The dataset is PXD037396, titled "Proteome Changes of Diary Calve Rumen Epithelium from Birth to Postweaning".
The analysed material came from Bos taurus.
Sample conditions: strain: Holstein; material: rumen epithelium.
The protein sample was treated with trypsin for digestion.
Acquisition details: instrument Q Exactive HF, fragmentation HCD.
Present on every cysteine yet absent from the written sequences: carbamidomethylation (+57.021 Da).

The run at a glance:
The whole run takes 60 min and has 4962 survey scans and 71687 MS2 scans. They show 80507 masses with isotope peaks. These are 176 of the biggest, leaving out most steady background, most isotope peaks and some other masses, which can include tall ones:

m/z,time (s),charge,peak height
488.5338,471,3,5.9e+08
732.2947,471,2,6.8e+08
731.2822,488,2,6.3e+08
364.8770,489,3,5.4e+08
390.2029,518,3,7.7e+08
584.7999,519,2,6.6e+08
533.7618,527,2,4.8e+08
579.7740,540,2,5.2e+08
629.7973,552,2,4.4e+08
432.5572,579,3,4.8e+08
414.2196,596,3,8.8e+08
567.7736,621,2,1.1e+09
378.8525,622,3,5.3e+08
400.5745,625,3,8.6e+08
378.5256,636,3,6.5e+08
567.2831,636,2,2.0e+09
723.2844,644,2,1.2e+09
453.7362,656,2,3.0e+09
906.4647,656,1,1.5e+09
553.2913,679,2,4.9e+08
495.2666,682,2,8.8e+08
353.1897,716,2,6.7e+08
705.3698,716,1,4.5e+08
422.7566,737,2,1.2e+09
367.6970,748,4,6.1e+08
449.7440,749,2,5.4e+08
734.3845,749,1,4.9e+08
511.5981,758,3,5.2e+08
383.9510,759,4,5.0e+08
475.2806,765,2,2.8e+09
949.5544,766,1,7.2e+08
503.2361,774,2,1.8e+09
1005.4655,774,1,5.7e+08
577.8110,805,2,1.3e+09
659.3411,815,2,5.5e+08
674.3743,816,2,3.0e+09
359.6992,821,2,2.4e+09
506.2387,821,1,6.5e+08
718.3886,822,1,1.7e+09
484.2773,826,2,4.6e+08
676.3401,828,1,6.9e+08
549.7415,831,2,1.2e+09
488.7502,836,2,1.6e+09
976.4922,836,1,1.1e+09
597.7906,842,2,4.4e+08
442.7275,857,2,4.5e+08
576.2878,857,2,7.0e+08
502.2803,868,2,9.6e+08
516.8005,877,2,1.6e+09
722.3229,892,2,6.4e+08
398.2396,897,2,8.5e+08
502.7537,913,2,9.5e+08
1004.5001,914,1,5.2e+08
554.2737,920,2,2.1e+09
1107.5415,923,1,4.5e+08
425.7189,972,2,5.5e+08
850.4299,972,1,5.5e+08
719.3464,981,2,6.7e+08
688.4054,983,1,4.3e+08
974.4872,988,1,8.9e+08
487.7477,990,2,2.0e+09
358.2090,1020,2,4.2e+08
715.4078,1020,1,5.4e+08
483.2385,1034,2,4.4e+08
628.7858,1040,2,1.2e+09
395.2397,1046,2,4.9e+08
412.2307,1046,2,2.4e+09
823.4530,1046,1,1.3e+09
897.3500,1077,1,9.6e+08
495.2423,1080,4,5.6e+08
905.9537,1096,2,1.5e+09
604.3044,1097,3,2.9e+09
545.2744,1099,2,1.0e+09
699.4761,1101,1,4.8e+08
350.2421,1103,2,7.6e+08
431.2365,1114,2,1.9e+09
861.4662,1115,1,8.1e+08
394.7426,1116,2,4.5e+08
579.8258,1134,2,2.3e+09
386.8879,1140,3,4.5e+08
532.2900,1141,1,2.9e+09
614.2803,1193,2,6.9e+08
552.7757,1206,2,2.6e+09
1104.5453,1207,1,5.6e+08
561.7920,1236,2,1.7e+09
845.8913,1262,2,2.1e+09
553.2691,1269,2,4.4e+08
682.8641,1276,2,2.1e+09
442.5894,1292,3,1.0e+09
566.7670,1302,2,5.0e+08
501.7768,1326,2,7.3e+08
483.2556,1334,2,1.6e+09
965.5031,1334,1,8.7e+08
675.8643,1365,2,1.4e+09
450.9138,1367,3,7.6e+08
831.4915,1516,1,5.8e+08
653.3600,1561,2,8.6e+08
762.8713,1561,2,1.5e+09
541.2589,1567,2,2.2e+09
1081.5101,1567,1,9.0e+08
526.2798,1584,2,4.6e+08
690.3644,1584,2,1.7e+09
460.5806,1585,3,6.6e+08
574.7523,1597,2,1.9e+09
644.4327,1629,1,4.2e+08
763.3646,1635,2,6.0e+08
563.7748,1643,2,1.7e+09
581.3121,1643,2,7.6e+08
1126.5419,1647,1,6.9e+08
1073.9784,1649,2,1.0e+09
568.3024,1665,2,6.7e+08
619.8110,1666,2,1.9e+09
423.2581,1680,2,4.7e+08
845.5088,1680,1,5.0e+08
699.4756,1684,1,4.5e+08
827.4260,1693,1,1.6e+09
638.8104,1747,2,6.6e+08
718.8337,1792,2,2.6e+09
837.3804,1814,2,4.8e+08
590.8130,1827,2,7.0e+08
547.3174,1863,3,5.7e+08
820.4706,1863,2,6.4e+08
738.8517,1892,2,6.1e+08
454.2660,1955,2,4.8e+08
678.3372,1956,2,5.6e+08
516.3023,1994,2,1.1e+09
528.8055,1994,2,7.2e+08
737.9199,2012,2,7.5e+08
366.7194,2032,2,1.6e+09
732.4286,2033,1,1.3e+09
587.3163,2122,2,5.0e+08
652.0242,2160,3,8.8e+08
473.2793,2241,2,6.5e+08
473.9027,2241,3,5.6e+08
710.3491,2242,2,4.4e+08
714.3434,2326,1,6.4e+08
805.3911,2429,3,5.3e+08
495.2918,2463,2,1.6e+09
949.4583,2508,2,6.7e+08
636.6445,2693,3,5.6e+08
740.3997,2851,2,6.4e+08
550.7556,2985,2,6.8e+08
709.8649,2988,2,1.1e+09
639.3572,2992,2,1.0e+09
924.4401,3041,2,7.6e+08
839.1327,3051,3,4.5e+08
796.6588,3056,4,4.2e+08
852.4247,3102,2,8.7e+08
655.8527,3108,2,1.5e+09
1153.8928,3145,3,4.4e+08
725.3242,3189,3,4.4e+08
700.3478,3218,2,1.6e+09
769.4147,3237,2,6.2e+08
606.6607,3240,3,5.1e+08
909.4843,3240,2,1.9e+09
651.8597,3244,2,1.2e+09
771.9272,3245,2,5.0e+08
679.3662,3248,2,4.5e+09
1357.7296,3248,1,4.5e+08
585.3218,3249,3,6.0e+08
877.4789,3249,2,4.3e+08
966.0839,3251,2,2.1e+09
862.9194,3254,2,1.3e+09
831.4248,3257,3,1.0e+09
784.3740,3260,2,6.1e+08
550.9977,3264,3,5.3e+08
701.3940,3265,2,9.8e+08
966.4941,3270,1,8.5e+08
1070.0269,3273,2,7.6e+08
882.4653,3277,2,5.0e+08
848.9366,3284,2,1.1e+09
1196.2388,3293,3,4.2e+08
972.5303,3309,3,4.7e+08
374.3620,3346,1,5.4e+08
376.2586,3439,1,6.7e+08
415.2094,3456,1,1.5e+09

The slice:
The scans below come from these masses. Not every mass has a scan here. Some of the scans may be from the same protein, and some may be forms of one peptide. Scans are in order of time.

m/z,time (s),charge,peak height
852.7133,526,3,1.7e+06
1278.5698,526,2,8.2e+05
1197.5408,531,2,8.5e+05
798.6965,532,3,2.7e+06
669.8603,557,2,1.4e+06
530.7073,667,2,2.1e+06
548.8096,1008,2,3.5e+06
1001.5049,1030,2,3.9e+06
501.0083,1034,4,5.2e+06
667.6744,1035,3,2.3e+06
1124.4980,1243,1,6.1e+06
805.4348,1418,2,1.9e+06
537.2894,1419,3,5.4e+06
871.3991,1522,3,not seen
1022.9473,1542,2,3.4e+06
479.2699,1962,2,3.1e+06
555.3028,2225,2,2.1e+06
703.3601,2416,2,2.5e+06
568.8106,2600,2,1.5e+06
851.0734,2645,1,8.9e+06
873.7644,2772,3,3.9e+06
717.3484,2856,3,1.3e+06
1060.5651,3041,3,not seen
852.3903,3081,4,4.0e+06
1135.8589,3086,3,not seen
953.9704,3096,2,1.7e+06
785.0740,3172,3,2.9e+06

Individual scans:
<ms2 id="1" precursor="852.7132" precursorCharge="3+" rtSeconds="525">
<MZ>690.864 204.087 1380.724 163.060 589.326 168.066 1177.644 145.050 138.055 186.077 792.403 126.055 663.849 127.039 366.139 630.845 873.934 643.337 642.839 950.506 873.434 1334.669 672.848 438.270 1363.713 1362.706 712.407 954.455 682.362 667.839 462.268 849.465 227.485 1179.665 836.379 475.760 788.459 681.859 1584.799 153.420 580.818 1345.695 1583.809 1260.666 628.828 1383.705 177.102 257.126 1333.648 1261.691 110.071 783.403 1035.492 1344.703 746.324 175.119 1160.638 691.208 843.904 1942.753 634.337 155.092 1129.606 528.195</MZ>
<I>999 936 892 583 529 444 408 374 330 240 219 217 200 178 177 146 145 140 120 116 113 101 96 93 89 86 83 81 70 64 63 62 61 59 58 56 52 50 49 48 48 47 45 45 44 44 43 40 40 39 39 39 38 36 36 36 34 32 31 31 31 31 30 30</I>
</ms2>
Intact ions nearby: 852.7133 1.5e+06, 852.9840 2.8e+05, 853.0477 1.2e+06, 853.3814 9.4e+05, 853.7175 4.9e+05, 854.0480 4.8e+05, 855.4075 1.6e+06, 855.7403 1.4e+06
Sequences that fit: {"N[+1378.4757]ITHHISVTR": 0.90}
Assignments: {"175.119": "y1", "462.268": "y4", "712.407": "y6", "849.465": "y7", "950.506": "y8", "475.760": "y8++", "138.055": "HexNAc fragment oxonium", "168.066": "HexNAc-2H2O oxonium", "186.077": "HexNAc-H2O oxonium", "204.087": "HexNAc oxonium", "366.139": "HexHexNAc oxonium", "528.195": "Hex2HexNAc oxonium", "589.326": "Y0++", "690.864": "Y1++", "792.403": "Y2++", "873.434": "Y3++", "954.455": "Y4++", "1177.644": "Y0", "1380.724": "Y1", "1583.809": "Y2", "110.071": "imm. H", "873.934": "Y3++ 13C"}

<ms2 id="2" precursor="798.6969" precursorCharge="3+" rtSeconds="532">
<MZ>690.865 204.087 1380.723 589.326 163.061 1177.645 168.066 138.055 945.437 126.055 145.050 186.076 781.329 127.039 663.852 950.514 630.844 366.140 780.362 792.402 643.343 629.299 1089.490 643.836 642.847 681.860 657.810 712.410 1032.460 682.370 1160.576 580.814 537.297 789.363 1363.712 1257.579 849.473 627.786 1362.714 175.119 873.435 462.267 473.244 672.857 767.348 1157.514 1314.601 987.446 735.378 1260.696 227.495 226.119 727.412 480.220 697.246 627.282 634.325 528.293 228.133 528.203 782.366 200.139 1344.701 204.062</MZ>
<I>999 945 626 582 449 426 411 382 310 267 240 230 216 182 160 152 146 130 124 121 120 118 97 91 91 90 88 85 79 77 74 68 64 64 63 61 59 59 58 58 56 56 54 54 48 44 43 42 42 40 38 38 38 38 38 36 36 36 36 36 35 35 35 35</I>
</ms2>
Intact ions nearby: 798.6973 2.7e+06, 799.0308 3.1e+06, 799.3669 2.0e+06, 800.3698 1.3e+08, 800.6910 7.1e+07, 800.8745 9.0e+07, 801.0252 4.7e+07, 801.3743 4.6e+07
Sequences that fit: {"N[+1216.4229]ITHHISVTR": 0.90}
Assignments: {"175.119": "y1", "462.267": "y4", "712.410": "y6", "849.473": "y7", "950.514": "y8", "228.133": "b2", "200.139": "a2", "138.055": "HexNAc fragment oxonium", "168.066": "HexNAc-2H2O oxonium", "186.076": "HexNAc-H2O oxonium", "204.087": "HexNAc oxonium", "366.140": "HexHexNAc oxonium", "589.326": "Y0++", "690.865": "Y1++", "792.402": "Y2++", "873.435": "Y3++", "1177.645": "Y0", "1380.723": "Y1"}

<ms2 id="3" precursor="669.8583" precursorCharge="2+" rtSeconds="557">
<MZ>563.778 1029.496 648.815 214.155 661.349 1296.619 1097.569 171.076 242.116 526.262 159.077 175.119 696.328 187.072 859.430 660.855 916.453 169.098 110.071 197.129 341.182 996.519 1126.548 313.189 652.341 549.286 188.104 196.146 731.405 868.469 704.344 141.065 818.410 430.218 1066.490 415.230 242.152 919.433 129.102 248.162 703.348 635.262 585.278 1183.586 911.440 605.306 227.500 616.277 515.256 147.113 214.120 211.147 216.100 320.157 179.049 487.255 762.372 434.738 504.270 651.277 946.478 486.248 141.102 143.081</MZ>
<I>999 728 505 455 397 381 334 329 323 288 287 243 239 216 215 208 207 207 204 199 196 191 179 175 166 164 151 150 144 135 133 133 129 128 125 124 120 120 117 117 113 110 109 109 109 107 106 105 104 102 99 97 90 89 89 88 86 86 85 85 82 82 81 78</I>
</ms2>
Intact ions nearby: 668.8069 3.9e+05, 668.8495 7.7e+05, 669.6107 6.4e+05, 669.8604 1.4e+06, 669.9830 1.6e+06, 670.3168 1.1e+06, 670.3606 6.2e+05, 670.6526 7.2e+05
Sequences that fit: {"QITGAHNLQQTK": 0.99}
Assignments: {"147.113": "y1", "248.162": "y2", "504.270": "y4", "731.405": "y6", "868.469": "y7", "434.738": "y7++", "996.519": "y9", "1097.569": "y10", "549.286": "y10++", "242.152": "b2", "129.102": "y1-H2O", "487.255": "y4-NH3", "704.344": "b7-H2O", "818.410": "b8-NH3", "946.478": "b9-NH3", "214.155": "a2", "660.855": "precursor-H2O++", "661.349": "precursor-NH3++", "110.071": "imm. H"}

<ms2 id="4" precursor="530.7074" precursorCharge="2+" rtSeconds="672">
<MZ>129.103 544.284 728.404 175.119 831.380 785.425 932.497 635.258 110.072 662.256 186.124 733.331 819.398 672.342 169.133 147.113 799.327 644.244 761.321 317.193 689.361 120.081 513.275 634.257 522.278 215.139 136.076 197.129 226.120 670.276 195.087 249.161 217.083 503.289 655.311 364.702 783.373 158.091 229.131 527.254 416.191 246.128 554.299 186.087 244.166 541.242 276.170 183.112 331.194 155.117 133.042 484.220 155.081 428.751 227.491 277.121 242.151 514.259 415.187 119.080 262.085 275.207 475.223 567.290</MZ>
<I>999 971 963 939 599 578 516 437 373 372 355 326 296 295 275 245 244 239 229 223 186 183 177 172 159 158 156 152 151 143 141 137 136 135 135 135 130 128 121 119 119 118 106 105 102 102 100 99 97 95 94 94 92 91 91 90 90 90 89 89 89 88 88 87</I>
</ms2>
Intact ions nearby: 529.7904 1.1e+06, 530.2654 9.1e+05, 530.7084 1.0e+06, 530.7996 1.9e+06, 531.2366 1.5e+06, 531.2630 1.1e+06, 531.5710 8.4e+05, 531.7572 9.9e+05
Sequences that fit: {"TCEECSFK": 0.90}
Assignments: {"147.113": "y1", "541.242": "y4", "799.327": "y6", "262.085": "b2", "129.103": "y1-H2O", "276.170": "y2-H2O", "120.081": "imm. F", "133.042": "imm. C(cam)"}

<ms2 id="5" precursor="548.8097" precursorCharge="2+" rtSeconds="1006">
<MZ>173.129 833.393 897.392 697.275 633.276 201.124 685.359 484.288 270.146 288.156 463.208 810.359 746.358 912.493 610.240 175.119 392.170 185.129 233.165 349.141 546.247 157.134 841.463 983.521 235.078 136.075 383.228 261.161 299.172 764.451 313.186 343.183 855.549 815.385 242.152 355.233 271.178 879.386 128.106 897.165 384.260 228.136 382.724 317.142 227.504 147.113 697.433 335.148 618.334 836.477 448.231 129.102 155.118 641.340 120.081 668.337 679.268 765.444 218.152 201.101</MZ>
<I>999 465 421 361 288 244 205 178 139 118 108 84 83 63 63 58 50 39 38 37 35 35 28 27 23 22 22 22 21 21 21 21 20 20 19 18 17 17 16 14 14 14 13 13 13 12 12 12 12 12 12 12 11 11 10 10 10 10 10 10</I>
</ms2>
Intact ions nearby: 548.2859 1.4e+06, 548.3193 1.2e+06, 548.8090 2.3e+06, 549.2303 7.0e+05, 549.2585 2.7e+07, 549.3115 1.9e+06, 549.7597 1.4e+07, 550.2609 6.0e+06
Sequences that fit: {"LAAGVPNTPTR": 0.90}
Assignments: {"175.119": "y1", "685.359": "y6", "343.183": "y6++", "841.463": "y8", "912.493": "y9", "983.521": "y10", "185.129": "b2", "313.186": "b4", "668.337": "y6-NH3", "448.231": "y9-NH3++", "157.134": "a2"}
Probably mixed in: SISISM[+15.9949]AGCR [z=2] - b2 201.124, b3 288.156, y2 335.148, y3 392.170, y4 463.208, y5 610.240, y6 697.275, y7 810.359, y8 897.392

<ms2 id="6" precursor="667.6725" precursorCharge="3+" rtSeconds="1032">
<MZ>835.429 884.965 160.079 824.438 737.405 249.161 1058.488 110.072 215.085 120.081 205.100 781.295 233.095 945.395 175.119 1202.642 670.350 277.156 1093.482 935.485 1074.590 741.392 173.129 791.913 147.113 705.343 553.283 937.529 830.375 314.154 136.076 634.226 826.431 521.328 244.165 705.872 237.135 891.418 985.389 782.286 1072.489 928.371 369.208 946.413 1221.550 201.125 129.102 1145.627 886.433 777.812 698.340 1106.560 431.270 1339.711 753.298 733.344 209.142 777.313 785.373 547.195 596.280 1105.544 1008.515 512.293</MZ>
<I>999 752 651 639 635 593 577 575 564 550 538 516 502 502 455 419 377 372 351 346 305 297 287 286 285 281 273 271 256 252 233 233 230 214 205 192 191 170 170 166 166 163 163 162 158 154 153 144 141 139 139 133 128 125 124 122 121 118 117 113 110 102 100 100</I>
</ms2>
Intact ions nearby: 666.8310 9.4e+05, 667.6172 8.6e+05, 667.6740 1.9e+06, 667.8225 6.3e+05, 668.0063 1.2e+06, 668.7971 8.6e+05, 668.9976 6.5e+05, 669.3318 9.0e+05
Sequences that fit: {"MTVSTAAHGAHLSPQLSHR": 0.99}
Assignments: {"175.119": "y1", "512.293": "y4", "737.405": "y6", "369.208": "y6++", "824.438": "y7", "937.529": "y8", "1074.590": "y9", "1145.627": "y10", "1202.642": "y11", "1339.711": "y12", "670.350": "y12++", "705.872": "y13++", "741.392": "y14++", "791.913": "y15++", "835.429": "y16++", "884.965": "y17++", "935.485": "y18++", "233.095": "b2", "826.431": "y16-H2O++", "215.085": "b2-H2O", "314.154": "b3-H2O", "205.100": "a2", "173.129": "int. TV-CO", "201.125": "int. TV", "110.072": "imm. H"}

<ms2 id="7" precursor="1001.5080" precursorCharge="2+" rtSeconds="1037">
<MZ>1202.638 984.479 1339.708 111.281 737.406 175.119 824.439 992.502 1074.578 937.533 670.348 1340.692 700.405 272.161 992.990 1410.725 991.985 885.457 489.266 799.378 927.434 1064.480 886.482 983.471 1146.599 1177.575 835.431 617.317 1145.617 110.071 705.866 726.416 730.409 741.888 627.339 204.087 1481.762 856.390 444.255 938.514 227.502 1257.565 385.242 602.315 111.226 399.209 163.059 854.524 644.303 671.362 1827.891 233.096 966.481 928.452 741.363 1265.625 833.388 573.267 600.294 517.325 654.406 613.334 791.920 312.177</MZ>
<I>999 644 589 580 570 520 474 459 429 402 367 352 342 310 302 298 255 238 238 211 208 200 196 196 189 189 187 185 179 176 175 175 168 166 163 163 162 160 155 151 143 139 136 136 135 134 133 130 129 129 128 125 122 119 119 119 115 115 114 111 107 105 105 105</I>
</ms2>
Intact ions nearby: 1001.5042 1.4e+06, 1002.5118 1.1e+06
Sequences that fit: {"MTVSTAAHGAHLSPQLSHR via the M+1 peak": 0.99}
Assignments: {"175.119": "y1", "312.177": "y2", "399.209": "y3", "737.406": "y6", "824.439": "y7", "937.533": "y8", "1074.578": "y9", "1145.617": "y10", "1202.638": "y11", "1339.708": "y12", "670.348": "y12++", "1410.725": "y13", "705.866": "y13++", "1481.762": "y14", "791.920": "y15++", "835.431": "y16++", "233.096": "b2", "799.378": "b8", "856.390": "b9", "927.434": "b10", "1064.480": "b11", "1177.575": "b12", "573.267": "b6-H2O", "644.303": "b7-H2O", "992.502": "precursor-NH3++", "110.071": "imm. H"}

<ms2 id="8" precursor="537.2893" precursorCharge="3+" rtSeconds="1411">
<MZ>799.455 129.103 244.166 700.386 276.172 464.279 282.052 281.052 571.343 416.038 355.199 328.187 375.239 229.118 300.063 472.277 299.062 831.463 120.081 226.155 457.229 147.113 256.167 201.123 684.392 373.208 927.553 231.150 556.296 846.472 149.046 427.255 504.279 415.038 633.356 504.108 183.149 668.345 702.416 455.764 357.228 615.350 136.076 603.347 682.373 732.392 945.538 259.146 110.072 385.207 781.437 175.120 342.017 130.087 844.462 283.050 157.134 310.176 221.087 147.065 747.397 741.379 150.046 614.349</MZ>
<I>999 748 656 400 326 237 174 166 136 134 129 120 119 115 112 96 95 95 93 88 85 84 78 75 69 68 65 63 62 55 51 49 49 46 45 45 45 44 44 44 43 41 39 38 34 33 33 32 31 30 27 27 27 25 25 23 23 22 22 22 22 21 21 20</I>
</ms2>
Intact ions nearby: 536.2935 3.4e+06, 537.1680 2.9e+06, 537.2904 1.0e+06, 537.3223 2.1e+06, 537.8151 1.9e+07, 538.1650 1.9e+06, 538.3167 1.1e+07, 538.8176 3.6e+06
Sequences that fit: {"KLEALCNIHENIR": 0.90}
Assignments: {"175.120": "y1", "668.345": "y5", "781.437": "y6", "741.379": "y12++", "110.072": "imm. H"}

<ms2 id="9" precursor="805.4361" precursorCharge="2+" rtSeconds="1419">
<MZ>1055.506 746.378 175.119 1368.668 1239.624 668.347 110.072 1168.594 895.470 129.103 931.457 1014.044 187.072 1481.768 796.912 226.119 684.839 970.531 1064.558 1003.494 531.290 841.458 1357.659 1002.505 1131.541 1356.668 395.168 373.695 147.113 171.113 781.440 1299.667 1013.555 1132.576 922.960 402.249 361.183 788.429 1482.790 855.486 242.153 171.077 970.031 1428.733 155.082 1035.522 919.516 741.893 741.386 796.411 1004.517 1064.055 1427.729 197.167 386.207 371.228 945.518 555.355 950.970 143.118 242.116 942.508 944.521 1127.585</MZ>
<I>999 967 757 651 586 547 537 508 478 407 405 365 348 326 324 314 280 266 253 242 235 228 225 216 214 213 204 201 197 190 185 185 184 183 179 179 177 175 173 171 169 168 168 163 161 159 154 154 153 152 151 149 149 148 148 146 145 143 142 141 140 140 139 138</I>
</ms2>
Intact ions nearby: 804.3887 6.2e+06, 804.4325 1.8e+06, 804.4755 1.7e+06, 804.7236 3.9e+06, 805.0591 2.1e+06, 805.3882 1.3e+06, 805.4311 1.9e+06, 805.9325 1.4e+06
The same neutral mass as scan 8, at another charge and at about the same time. Recurring here: that scan's y1, y5, y6 and y12++.
Sequences that fit: {"KLEALCNIHENIR": 0.90}
Assignments: {"175.119": "y1", "402.249": "y3", "531.290": "y4", "668.347": "y5", "781.440": "y6", "895.470": "y7", "1055.506": "y8", "1168.594": "y9", "1239.624": "y10", "1368.668": "y11", "684.839": "y11++", "1481.768": "y12", "741.386": "y12++", "371.228": "b3", "555.355": "b5", "942.508": "b8", "796.411": "precursor-H2O++", "796.912": "precursor-NH3++", "110.072": "imm. H", "741.893": "y12++ 13C"}

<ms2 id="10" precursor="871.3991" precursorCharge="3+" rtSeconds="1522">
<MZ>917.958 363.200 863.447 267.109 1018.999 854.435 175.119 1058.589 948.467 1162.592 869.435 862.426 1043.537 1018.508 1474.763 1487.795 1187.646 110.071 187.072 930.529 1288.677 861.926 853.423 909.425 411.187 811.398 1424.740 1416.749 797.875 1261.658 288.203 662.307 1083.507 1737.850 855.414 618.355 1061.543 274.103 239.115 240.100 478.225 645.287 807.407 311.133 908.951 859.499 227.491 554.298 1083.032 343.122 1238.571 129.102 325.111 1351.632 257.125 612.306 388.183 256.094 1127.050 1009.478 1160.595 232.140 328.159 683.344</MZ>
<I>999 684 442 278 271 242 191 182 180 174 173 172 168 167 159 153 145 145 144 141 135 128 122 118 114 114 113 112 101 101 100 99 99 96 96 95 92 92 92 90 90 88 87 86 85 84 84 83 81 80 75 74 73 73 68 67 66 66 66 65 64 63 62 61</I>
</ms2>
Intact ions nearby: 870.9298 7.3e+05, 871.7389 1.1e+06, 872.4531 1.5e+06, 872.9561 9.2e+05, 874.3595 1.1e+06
Sequences that fit: {"ADSSSEGGSPPTDYVTLHQEHELR": 0.99}
Assignments: {"175.119": "y1", "288.203": "y2", "554.298": "y4", "683.344": "y5", "811.398": "y6", "948.467": "y7", "1061.543": "y8", "1162.592": "y9", "1261.658": "y10", "1424.740": "y11", "1737.850": "y14", "869.435": "y14++", "917.958": "y15++", "1018.508": "y18++", "1083.032": "y19++", "187.072": "b2", "274.103": "b3", "1043.537": "y8-H2O", "908.951": "y15-H2O++", "1009.478": "y18-H2O++", "256.094": "b3-H2O", "343.122": "b4-H2O", "411.187": "int. PPTD", "110.071": "imm. H"}

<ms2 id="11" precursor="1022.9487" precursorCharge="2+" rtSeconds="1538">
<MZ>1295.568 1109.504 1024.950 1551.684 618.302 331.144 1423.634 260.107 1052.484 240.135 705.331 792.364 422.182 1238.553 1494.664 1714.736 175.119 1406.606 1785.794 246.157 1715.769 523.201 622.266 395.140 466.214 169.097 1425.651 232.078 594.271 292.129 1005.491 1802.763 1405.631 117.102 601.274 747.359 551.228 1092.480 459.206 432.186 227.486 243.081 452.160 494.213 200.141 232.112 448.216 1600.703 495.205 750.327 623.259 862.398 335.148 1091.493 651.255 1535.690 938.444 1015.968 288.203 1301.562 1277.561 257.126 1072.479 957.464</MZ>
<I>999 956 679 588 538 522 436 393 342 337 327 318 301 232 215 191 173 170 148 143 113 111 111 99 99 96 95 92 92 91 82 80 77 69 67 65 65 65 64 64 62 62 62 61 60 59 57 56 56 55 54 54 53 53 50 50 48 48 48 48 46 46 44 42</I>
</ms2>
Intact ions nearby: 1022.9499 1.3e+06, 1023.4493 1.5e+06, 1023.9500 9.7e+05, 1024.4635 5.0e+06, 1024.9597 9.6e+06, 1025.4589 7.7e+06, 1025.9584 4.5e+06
Sequences that fit: {"VCAYGAQGEGPYSSPVSCR": 0.99}
Assignments: {"175.119": "y1", "335.148": "y2", "422.182": "y3", "618.302": "y5", "705.331": "y6", "792.364": "y7", "1052.484": "y9", "1109.504": "y10", "1238.553": "y11", "1295.568": "y12", "1423.634": "y13", "1494.664": "y14", "1551.684": "y15", "1714.736": "y16", "1785.794": "y17", "260.107": "b2", "331.144": "b3", "494.213": "b4", "551.228": "b5", "622.266": "b6", "750.327": "b7", "601.274": "y5-NH3", "1091.493": "y10-H2O", "1092.480": "y10-NH3", "1277.561": "y12-H2O", "1405.631": "y13-H2O", "1406.606": "y13-NH3", "232.112": "a2", "466.214": "a4", "594.271": "a6", "232.078": "int. CA", "257.126": "int. GAQ", "292.129": "int. AYG", "395.140": "int. CAY", "452.160": "int. CAYG"}

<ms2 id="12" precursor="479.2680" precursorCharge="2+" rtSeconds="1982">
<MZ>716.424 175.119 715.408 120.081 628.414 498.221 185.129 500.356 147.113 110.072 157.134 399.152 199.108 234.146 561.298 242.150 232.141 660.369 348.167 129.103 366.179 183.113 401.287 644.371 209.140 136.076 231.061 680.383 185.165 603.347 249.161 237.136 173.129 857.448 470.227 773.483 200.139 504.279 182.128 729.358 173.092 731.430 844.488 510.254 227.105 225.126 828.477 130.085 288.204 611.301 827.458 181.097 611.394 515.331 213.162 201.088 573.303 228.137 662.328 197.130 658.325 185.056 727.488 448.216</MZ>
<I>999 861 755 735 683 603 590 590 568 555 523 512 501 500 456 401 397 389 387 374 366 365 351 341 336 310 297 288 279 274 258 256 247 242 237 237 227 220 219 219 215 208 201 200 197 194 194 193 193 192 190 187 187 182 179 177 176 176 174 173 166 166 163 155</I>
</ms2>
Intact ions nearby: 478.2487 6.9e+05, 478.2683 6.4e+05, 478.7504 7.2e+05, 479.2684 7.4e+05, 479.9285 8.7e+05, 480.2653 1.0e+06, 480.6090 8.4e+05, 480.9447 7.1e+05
Sequences that fit: {"DDVQVLLR": 0.90}
Assignments: {"175.119": "y1", "288.204": "y2", "401.287": "y3", "500.356": "y4", "628.414": "y5", "727.488": "y6", "231.061": "b2", "611.394": "y5-NH3"}
Probably mixed in: IALVITDGR [z=2] - b2 185.129, y2 232.141, y4 448.216, y5 561.298, y6 660.369, y8 844.488

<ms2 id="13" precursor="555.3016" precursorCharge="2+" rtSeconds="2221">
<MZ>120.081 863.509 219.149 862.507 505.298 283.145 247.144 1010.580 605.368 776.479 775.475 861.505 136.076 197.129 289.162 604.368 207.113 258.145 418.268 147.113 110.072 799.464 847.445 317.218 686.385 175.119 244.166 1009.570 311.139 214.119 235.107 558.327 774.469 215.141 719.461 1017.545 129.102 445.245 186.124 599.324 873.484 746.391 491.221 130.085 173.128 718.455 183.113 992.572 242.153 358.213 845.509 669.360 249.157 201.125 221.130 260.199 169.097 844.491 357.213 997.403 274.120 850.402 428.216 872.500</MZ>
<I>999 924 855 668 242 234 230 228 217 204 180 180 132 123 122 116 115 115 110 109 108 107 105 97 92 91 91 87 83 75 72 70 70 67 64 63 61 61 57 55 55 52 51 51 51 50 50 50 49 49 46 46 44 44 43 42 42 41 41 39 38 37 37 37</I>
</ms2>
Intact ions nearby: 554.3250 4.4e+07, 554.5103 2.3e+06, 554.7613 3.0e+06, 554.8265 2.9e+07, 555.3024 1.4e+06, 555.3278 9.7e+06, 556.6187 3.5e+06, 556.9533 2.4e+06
Sequences that fit: {"FYIQLSNPK": 0.99}
Assignments: {"147.113": "y1", "244.166": "y2", "358.213": "y3", "445.245": "y4", "558.327": "y5", "686.385": "y6", "799.464": "y7", "311.139": "b2", "129.102": "y1-H2O", "130.085": "y1-NH3", "428.216": "y4-NH3", "214.119": "y4-H2O++", "669.360": "y6-NH3", "283.145": "a2", "120.081": "imm. F", "136.076": "imm. Y"}

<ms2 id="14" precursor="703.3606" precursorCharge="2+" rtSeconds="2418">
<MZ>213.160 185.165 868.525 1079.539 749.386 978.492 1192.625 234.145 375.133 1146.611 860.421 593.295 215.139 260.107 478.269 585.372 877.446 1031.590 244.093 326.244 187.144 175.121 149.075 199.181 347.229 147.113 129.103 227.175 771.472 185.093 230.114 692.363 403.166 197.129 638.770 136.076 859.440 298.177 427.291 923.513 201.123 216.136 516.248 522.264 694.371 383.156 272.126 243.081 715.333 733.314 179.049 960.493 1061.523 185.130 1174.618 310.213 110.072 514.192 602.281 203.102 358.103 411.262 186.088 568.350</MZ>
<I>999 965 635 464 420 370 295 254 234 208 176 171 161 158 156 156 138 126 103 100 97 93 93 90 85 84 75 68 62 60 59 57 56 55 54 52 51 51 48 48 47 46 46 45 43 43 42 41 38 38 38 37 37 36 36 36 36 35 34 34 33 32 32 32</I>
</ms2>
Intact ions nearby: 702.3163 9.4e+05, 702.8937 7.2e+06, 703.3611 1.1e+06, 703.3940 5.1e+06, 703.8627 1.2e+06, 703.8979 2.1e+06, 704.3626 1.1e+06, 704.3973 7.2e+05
Sequences that fit: {"MQDYPSVPTLVR": 0.99}
Assignments: {"175.121": "y1", "585.372": "y5", "771.472": "y7", "868.525": "y8", "1031.590": "y9", "1146.611": "y10", "260.107": "b2", "375.133": "b3", "568.350": "y5-NH3", "243.081": "b2-NH3", "358.103": "b3-NH3", "298.177": "int. VPT", "411.262": "int. VPTL", "136.076": "imm. Y"}

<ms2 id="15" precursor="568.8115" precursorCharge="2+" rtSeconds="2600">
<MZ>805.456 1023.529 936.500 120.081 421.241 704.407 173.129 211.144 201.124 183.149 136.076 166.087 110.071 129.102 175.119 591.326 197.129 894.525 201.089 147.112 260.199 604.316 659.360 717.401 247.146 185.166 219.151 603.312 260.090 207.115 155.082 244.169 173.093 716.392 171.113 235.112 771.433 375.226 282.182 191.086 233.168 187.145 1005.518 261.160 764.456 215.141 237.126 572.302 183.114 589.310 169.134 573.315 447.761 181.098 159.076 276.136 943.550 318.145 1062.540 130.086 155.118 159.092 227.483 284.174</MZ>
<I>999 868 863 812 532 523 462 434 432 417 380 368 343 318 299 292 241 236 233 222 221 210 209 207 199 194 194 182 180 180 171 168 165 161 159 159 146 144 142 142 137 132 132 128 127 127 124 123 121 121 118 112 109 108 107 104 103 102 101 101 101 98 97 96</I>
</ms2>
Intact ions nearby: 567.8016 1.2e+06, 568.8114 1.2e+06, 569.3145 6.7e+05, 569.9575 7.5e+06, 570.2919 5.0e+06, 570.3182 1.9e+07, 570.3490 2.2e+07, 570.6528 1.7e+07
Sequences that fit: {"LSMTIRPTAF": 0.99}
Assignments: {"166.087": "y1", "237.126": "y2", "591.326": "y5", "704.407": "y6", "805.456": "y7", "936.500": "y8", "1023.529": "y9", "201.124": "b2", "573.315": "y5-H2O", "1005.518": "y9-H2O", "183.114": "b2-H2O", "173.129": "a2", "120.081": "imm. F"}

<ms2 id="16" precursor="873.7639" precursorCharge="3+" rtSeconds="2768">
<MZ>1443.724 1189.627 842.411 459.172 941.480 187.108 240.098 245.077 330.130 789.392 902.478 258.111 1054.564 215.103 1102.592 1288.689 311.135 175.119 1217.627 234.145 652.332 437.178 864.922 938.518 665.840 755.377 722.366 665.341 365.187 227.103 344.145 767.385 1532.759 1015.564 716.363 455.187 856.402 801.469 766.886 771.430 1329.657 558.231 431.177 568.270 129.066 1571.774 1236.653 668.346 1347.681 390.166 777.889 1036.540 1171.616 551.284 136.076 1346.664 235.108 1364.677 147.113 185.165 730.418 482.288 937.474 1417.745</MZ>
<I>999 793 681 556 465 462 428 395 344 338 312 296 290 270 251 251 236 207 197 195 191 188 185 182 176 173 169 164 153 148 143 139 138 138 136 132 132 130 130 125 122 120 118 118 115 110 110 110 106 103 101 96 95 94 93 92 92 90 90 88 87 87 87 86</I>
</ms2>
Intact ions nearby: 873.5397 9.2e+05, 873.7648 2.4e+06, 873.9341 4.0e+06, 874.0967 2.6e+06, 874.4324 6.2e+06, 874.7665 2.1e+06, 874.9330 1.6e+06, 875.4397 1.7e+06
Sequences that fit: {"EQASGIVSFEQPEYLVSSGEHVAR": 0.99}
Assignments: {"175.119": "y1", "482.288": "y4", "668.346": "y6", "755.377": "y7", "842.411": "y8", "941.480": "y9", "1054.564": "y10", "1217.627": "y11", "1346.664": "y12", "1443.724": "y13", "722.366": "y13++", "1571.774": "y14", "258.111": "b2", "777.889": "y14-NH3++", "240.098": "b2-H2O", "311.135": "b3-H2O", "455.187": "b5-H2O", "568.270": "b6-H2O", "390.166": "int. PEY", "136.076": "imm. Y"}
Probably mixed in: DVDEVSSLLHTSVMSK [z=2] - y1 147.113, b2 215.103, y2 234.145, b3 330.130, y3 365.187, b4 459.172, y5 551.284, y6 652.332, y7 789.392, y8 902.478, y9 1015.564, y10 1102.592, y11 1189.627, y12 1288.689, y13 1417.745, y14 1532.759

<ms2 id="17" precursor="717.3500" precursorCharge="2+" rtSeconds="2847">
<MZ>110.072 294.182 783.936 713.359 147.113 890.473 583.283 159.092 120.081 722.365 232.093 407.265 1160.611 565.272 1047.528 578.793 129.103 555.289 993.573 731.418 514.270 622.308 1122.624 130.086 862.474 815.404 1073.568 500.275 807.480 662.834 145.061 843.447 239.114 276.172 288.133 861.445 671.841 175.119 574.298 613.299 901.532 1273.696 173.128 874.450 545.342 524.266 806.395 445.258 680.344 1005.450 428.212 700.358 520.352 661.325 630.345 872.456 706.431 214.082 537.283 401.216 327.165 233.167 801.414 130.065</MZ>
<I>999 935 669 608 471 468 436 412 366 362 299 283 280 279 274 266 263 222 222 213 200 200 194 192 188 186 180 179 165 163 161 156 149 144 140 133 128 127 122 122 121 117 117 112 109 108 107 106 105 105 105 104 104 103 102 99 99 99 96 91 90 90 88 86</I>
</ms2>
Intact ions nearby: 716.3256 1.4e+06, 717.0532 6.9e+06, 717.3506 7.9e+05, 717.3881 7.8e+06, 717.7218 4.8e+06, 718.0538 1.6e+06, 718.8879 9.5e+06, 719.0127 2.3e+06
Sequences that fit: {"AAGCGDGIWSLAVR via the M+1 peak": 0.60}
Assignments: {"175.119": "y1", "545.342": "y5", "731.418": "y6", "901.532": "y8", "1073.568": "y10", "537.283": "y10++", "500.275": "y9-NH3++", "159.092": "imm. W"}

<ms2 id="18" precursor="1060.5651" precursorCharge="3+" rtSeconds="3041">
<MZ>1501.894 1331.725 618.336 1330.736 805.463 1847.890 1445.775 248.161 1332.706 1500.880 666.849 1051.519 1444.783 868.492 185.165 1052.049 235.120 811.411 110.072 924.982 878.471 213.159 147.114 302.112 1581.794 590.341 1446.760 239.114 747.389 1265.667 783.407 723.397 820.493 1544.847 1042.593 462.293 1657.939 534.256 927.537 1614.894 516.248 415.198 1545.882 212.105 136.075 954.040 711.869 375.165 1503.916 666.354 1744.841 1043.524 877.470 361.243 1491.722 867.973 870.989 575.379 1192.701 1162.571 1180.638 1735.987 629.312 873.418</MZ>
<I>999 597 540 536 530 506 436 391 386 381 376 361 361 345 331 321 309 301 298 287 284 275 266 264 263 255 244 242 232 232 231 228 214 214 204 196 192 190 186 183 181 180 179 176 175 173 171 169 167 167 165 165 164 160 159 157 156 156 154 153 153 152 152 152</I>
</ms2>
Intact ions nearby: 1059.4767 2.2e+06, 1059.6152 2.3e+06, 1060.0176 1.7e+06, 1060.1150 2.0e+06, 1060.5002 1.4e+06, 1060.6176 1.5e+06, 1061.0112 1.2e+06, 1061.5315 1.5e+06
Sequences that fit: {"ITNNVQRPGFASHAAGINPSELVPYGLSLR via the M+1 peak": 0.60}
Assignments: {"805.463": "y7", "1330.736": "y12", "1444.783": "y13", "1614.894": "y15", "711.869": "b13++", "747.389": "b14++", "811.411": "b16++", "924.982": "b18++", "1180.638": "b11-H2O", "110.072": "imm. H", "136.075": "imm. Y", "1445.775": "y13 13C"}

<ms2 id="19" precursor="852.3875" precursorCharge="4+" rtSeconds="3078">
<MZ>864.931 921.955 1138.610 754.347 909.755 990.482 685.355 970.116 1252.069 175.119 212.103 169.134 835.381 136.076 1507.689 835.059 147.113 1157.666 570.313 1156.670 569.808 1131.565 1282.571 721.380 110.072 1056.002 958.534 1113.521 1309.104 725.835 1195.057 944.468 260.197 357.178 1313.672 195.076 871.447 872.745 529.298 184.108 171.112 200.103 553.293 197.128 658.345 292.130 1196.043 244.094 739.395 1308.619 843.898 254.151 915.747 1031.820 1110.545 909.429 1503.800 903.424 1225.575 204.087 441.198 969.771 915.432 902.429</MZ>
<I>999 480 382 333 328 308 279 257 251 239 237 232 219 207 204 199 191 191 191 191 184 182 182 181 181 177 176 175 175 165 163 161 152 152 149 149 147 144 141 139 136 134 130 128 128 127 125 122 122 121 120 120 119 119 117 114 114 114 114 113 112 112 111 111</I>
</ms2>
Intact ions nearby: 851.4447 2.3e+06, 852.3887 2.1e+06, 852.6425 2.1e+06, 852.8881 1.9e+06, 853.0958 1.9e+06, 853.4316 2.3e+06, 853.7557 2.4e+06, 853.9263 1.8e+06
Sequences that fit: {"NPTDAYQLNYDMHNPFDICAASYRPIYR via the M+1 peak": 0.60, "NPTDAYQLN[+0.9840]YDMHNPFDICAASYRPIYR": 0.25}
Assignments, taking the likeliest candidate: {"175.119": "y1", "685.355": "y11++", "864.931": "y14++", "921.955": "y15++", "990.482": "y16++", "1056.002": "y17++", "1113.521": "y18++", "1195.057": "y19++", "1252.069": "y20++", "835.059": "y20+++", "1308.619": "y21++", "872.745": "y21+++", "915.432": "y22+++", "1031.820": "y25+++", "212.103": "b2", "903.424": "b8", "195.076": "b2-NH3", "184.108": "a2", "292.130": "int. YQ", "110.072": "imm. H", "136.076": "imm. Y"}

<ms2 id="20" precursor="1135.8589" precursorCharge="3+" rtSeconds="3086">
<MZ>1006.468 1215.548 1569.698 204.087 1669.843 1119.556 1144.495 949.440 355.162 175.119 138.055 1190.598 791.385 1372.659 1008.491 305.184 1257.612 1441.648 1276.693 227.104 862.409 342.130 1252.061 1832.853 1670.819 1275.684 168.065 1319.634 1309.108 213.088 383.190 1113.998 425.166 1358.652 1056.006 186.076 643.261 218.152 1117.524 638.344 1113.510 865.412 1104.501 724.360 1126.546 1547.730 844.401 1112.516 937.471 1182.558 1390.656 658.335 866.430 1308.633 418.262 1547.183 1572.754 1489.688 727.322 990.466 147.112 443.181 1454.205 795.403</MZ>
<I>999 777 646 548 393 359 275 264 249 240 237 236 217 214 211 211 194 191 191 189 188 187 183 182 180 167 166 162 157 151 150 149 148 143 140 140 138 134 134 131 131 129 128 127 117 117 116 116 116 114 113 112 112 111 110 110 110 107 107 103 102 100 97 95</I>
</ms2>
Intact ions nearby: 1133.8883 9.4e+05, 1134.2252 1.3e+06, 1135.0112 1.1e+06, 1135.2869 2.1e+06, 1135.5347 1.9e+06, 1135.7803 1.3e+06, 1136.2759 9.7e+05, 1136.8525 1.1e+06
Sequences that fit: {"NPTDAYQLNYDMHNPFDICAASYRPIYR": 0.90}
Assignments: {"175.119": "y1", "990.466": "y16++", "1056.006": "y17++", "1113.510": "y18++", "1252.061": "y20++", "1308.633": "y21++", "1372.659": "y22++", "1489.688": "y24++", "1547.183": "y25++", "937.471": "y7-NH3", "1104.501": "y18-H2O++"}

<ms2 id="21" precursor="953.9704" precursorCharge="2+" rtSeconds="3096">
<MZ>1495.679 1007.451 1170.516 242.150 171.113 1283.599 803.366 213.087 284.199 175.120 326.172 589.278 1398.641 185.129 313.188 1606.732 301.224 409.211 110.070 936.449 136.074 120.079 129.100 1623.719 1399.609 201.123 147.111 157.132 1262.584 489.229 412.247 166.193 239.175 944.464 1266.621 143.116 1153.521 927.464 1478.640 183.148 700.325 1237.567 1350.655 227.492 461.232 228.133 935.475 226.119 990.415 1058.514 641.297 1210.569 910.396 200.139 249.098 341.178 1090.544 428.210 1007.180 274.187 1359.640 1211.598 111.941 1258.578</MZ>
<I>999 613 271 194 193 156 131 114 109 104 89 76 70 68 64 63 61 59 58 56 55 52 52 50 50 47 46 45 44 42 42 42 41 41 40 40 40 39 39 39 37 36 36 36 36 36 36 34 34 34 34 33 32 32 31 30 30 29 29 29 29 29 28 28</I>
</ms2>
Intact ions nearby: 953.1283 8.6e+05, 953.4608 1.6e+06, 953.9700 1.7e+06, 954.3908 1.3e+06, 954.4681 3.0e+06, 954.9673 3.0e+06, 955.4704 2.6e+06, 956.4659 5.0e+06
Sequences that fit: {"VAIQPDIYPGNCWAFR": 0.99}
Assignments: {"175.120": "y1", "910.396": "y7", "1007.451": "y8", "1170.516": "y9", "1283.599": "y10", "1398.641": "y11", "1495.679": "y12", "1623.719": "y13", "171.113": "b2", "284.199": "b3", "990.415": "y8-NH3", "1478.640": "y12-NH3", "1606.732": "y13-NH3", "803.366": "y13-H2O++", "143.116": "a2", "157.132": "int. AI-CO", "185.129": "int. AI", "213.087": "int. PD", "226.119": "int. QP", "242.150": "int. IQ", "313.188": "int. AIQ", "326.172": "int. PDI", "120.079": "imm. F", "136.074": "imm. Y"}

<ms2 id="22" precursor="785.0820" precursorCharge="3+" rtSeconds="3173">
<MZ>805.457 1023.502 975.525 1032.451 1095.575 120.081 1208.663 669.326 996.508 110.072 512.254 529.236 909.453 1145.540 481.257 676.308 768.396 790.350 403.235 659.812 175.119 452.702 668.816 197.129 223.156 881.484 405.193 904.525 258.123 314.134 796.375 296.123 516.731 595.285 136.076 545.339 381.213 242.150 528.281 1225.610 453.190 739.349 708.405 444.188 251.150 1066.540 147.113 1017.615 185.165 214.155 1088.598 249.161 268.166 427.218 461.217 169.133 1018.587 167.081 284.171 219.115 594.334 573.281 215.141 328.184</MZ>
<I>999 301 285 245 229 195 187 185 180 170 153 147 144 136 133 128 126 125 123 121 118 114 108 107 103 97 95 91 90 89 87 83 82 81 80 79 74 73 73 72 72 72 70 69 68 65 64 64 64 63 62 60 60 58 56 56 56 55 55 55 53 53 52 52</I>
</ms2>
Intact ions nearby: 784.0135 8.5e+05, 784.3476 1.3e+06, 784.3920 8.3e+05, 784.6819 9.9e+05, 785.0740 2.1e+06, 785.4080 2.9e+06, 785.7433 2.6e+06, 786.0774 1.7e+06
Sequences that fit: {"PGFASHAAGINPSELVPYGLSLR": 0.90}
Assignments: {"175.119": "y1", "545.339": "y5", "708.405": "y6", "805.457": "y7", "403.235": "y7++", "904.525": "y8", "1017.615": "y9", "739.349": "b8", "796.375": "b9", "909.453": "b10", "1023.502": "b11", "512.254": "b11++", "668.816": "b14++", "595.285": "b13-H2O++", "659.812": "b14-H2O++", "169.133": "int. VP-CO", "197.129": "int. VP", "219.115": "int. FA", "242.150": "int. AGI", "296.123": "int. PSE-H2O", "314.134": "int. PSE", "427.218": "int. PSEL", "110.072": "imm. H", "120.081": "imm. F", "136.076": "imm. Y"}

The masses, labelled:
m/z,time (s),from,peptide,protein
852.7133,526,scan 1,N[+1378.4757]ITHHISVTR,SUN1
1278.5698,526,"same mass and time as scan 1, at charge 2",N[+1378.4757]ITHHISVTR,SUN1
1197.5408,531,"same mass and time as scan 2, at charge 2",N[+1216.4229]ITHHISVTR,SUN1
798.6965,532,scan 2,N[+1216.4229]ITHHISVTR,SUN1
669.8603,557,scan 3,QITGAHNLQQTK,ITGB4
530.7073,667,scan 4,TCEECSFK,ITGB4
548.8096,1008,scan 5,LAAGVPNTPTR,ITGB4
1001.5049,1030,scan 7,MTVSTAAHGAHLSPQLSHR via the M+1 peak,ITGB4
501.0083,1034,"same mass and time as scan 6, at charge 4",MTVSTAAHGAHLSPQLSHR,ITGB4
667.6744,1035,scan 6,MTVSTAAHGAHLSPQLSHR,ITGB4
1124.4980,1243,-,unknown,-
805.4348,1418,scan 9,KLEALCNIHENIR,COPA
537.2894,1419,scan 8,KLEALCNIHENIR,COPA
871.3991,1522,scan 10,ADSSSEGGSPPTDYVTLHQEHELR,SUN1
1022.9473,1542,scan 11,VCAYGAQGEGPYSSPVSCR,ITGB4
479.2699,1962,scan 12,DDVQVLLR,SUN1
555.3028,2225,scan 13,FYIQLSNPK,ITGB4
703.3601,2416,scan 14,MQDYPSVPTLVR,ITGB4
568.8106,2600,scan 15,LSMTIRPTAF,SUN1
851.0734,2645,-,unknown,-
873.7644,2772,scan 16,EQASGIVSFEQPEYLVSSGEHVAR,ITGB4
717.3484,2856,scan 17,AAGCGDGIWSLAVR via the M+1 peak (uncertain),"SUN1, if the peptide is right"
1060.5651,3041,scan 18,ITNNVQRPGFASHAAGINPSELVPYGLSLR via the M+1 peak (uncertain),"ITGB4, if the peptide is right"
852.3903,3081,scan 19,NPTDAYQLNYDMHNPFDICAASYRPIYR via the M+1 peak (modification uncertain),COPA
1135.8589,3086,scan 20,NPTDAYQLNYDMHNPFDICAASYRPIYR,COPA
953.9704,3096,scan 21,VAIQPDIYPGNCWAFR,SUN1
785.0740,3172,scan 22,PGFASHAAGINPSELVPYGLSLR,ITGB4

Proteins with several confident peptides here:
- Scans 1, 2, 10, 12, 15 and 21: 5 peptides of Sad1 and UNC84 domain containing 1 (SUN1, A0AAA9U142). These scans cover residues 511-534, 647-654, 663-672, 759-774 and 784-793 of its 886 residues. Scan 17 may belong here too.
- Scans 3, 4, 5, 6, 7, 11, 13, 14, 16 and 22: 9 peptides of Integrin beta (ITGB4, E1B864). These scans cover residues 301-312, 648-655, 802-824, 858-869, 987-1010, 1080-1088, 1197-1215, 1455-1473 and 1516-1526 of its 1814 residues. Scan 18 may belong here too.
- Scans 8, 9, 19 and 20: 2 peptides of Coatomer subunit alpha (COPA, Q27954). These scans cover residues 517-529 and 1151-1178 of its 1224 residues.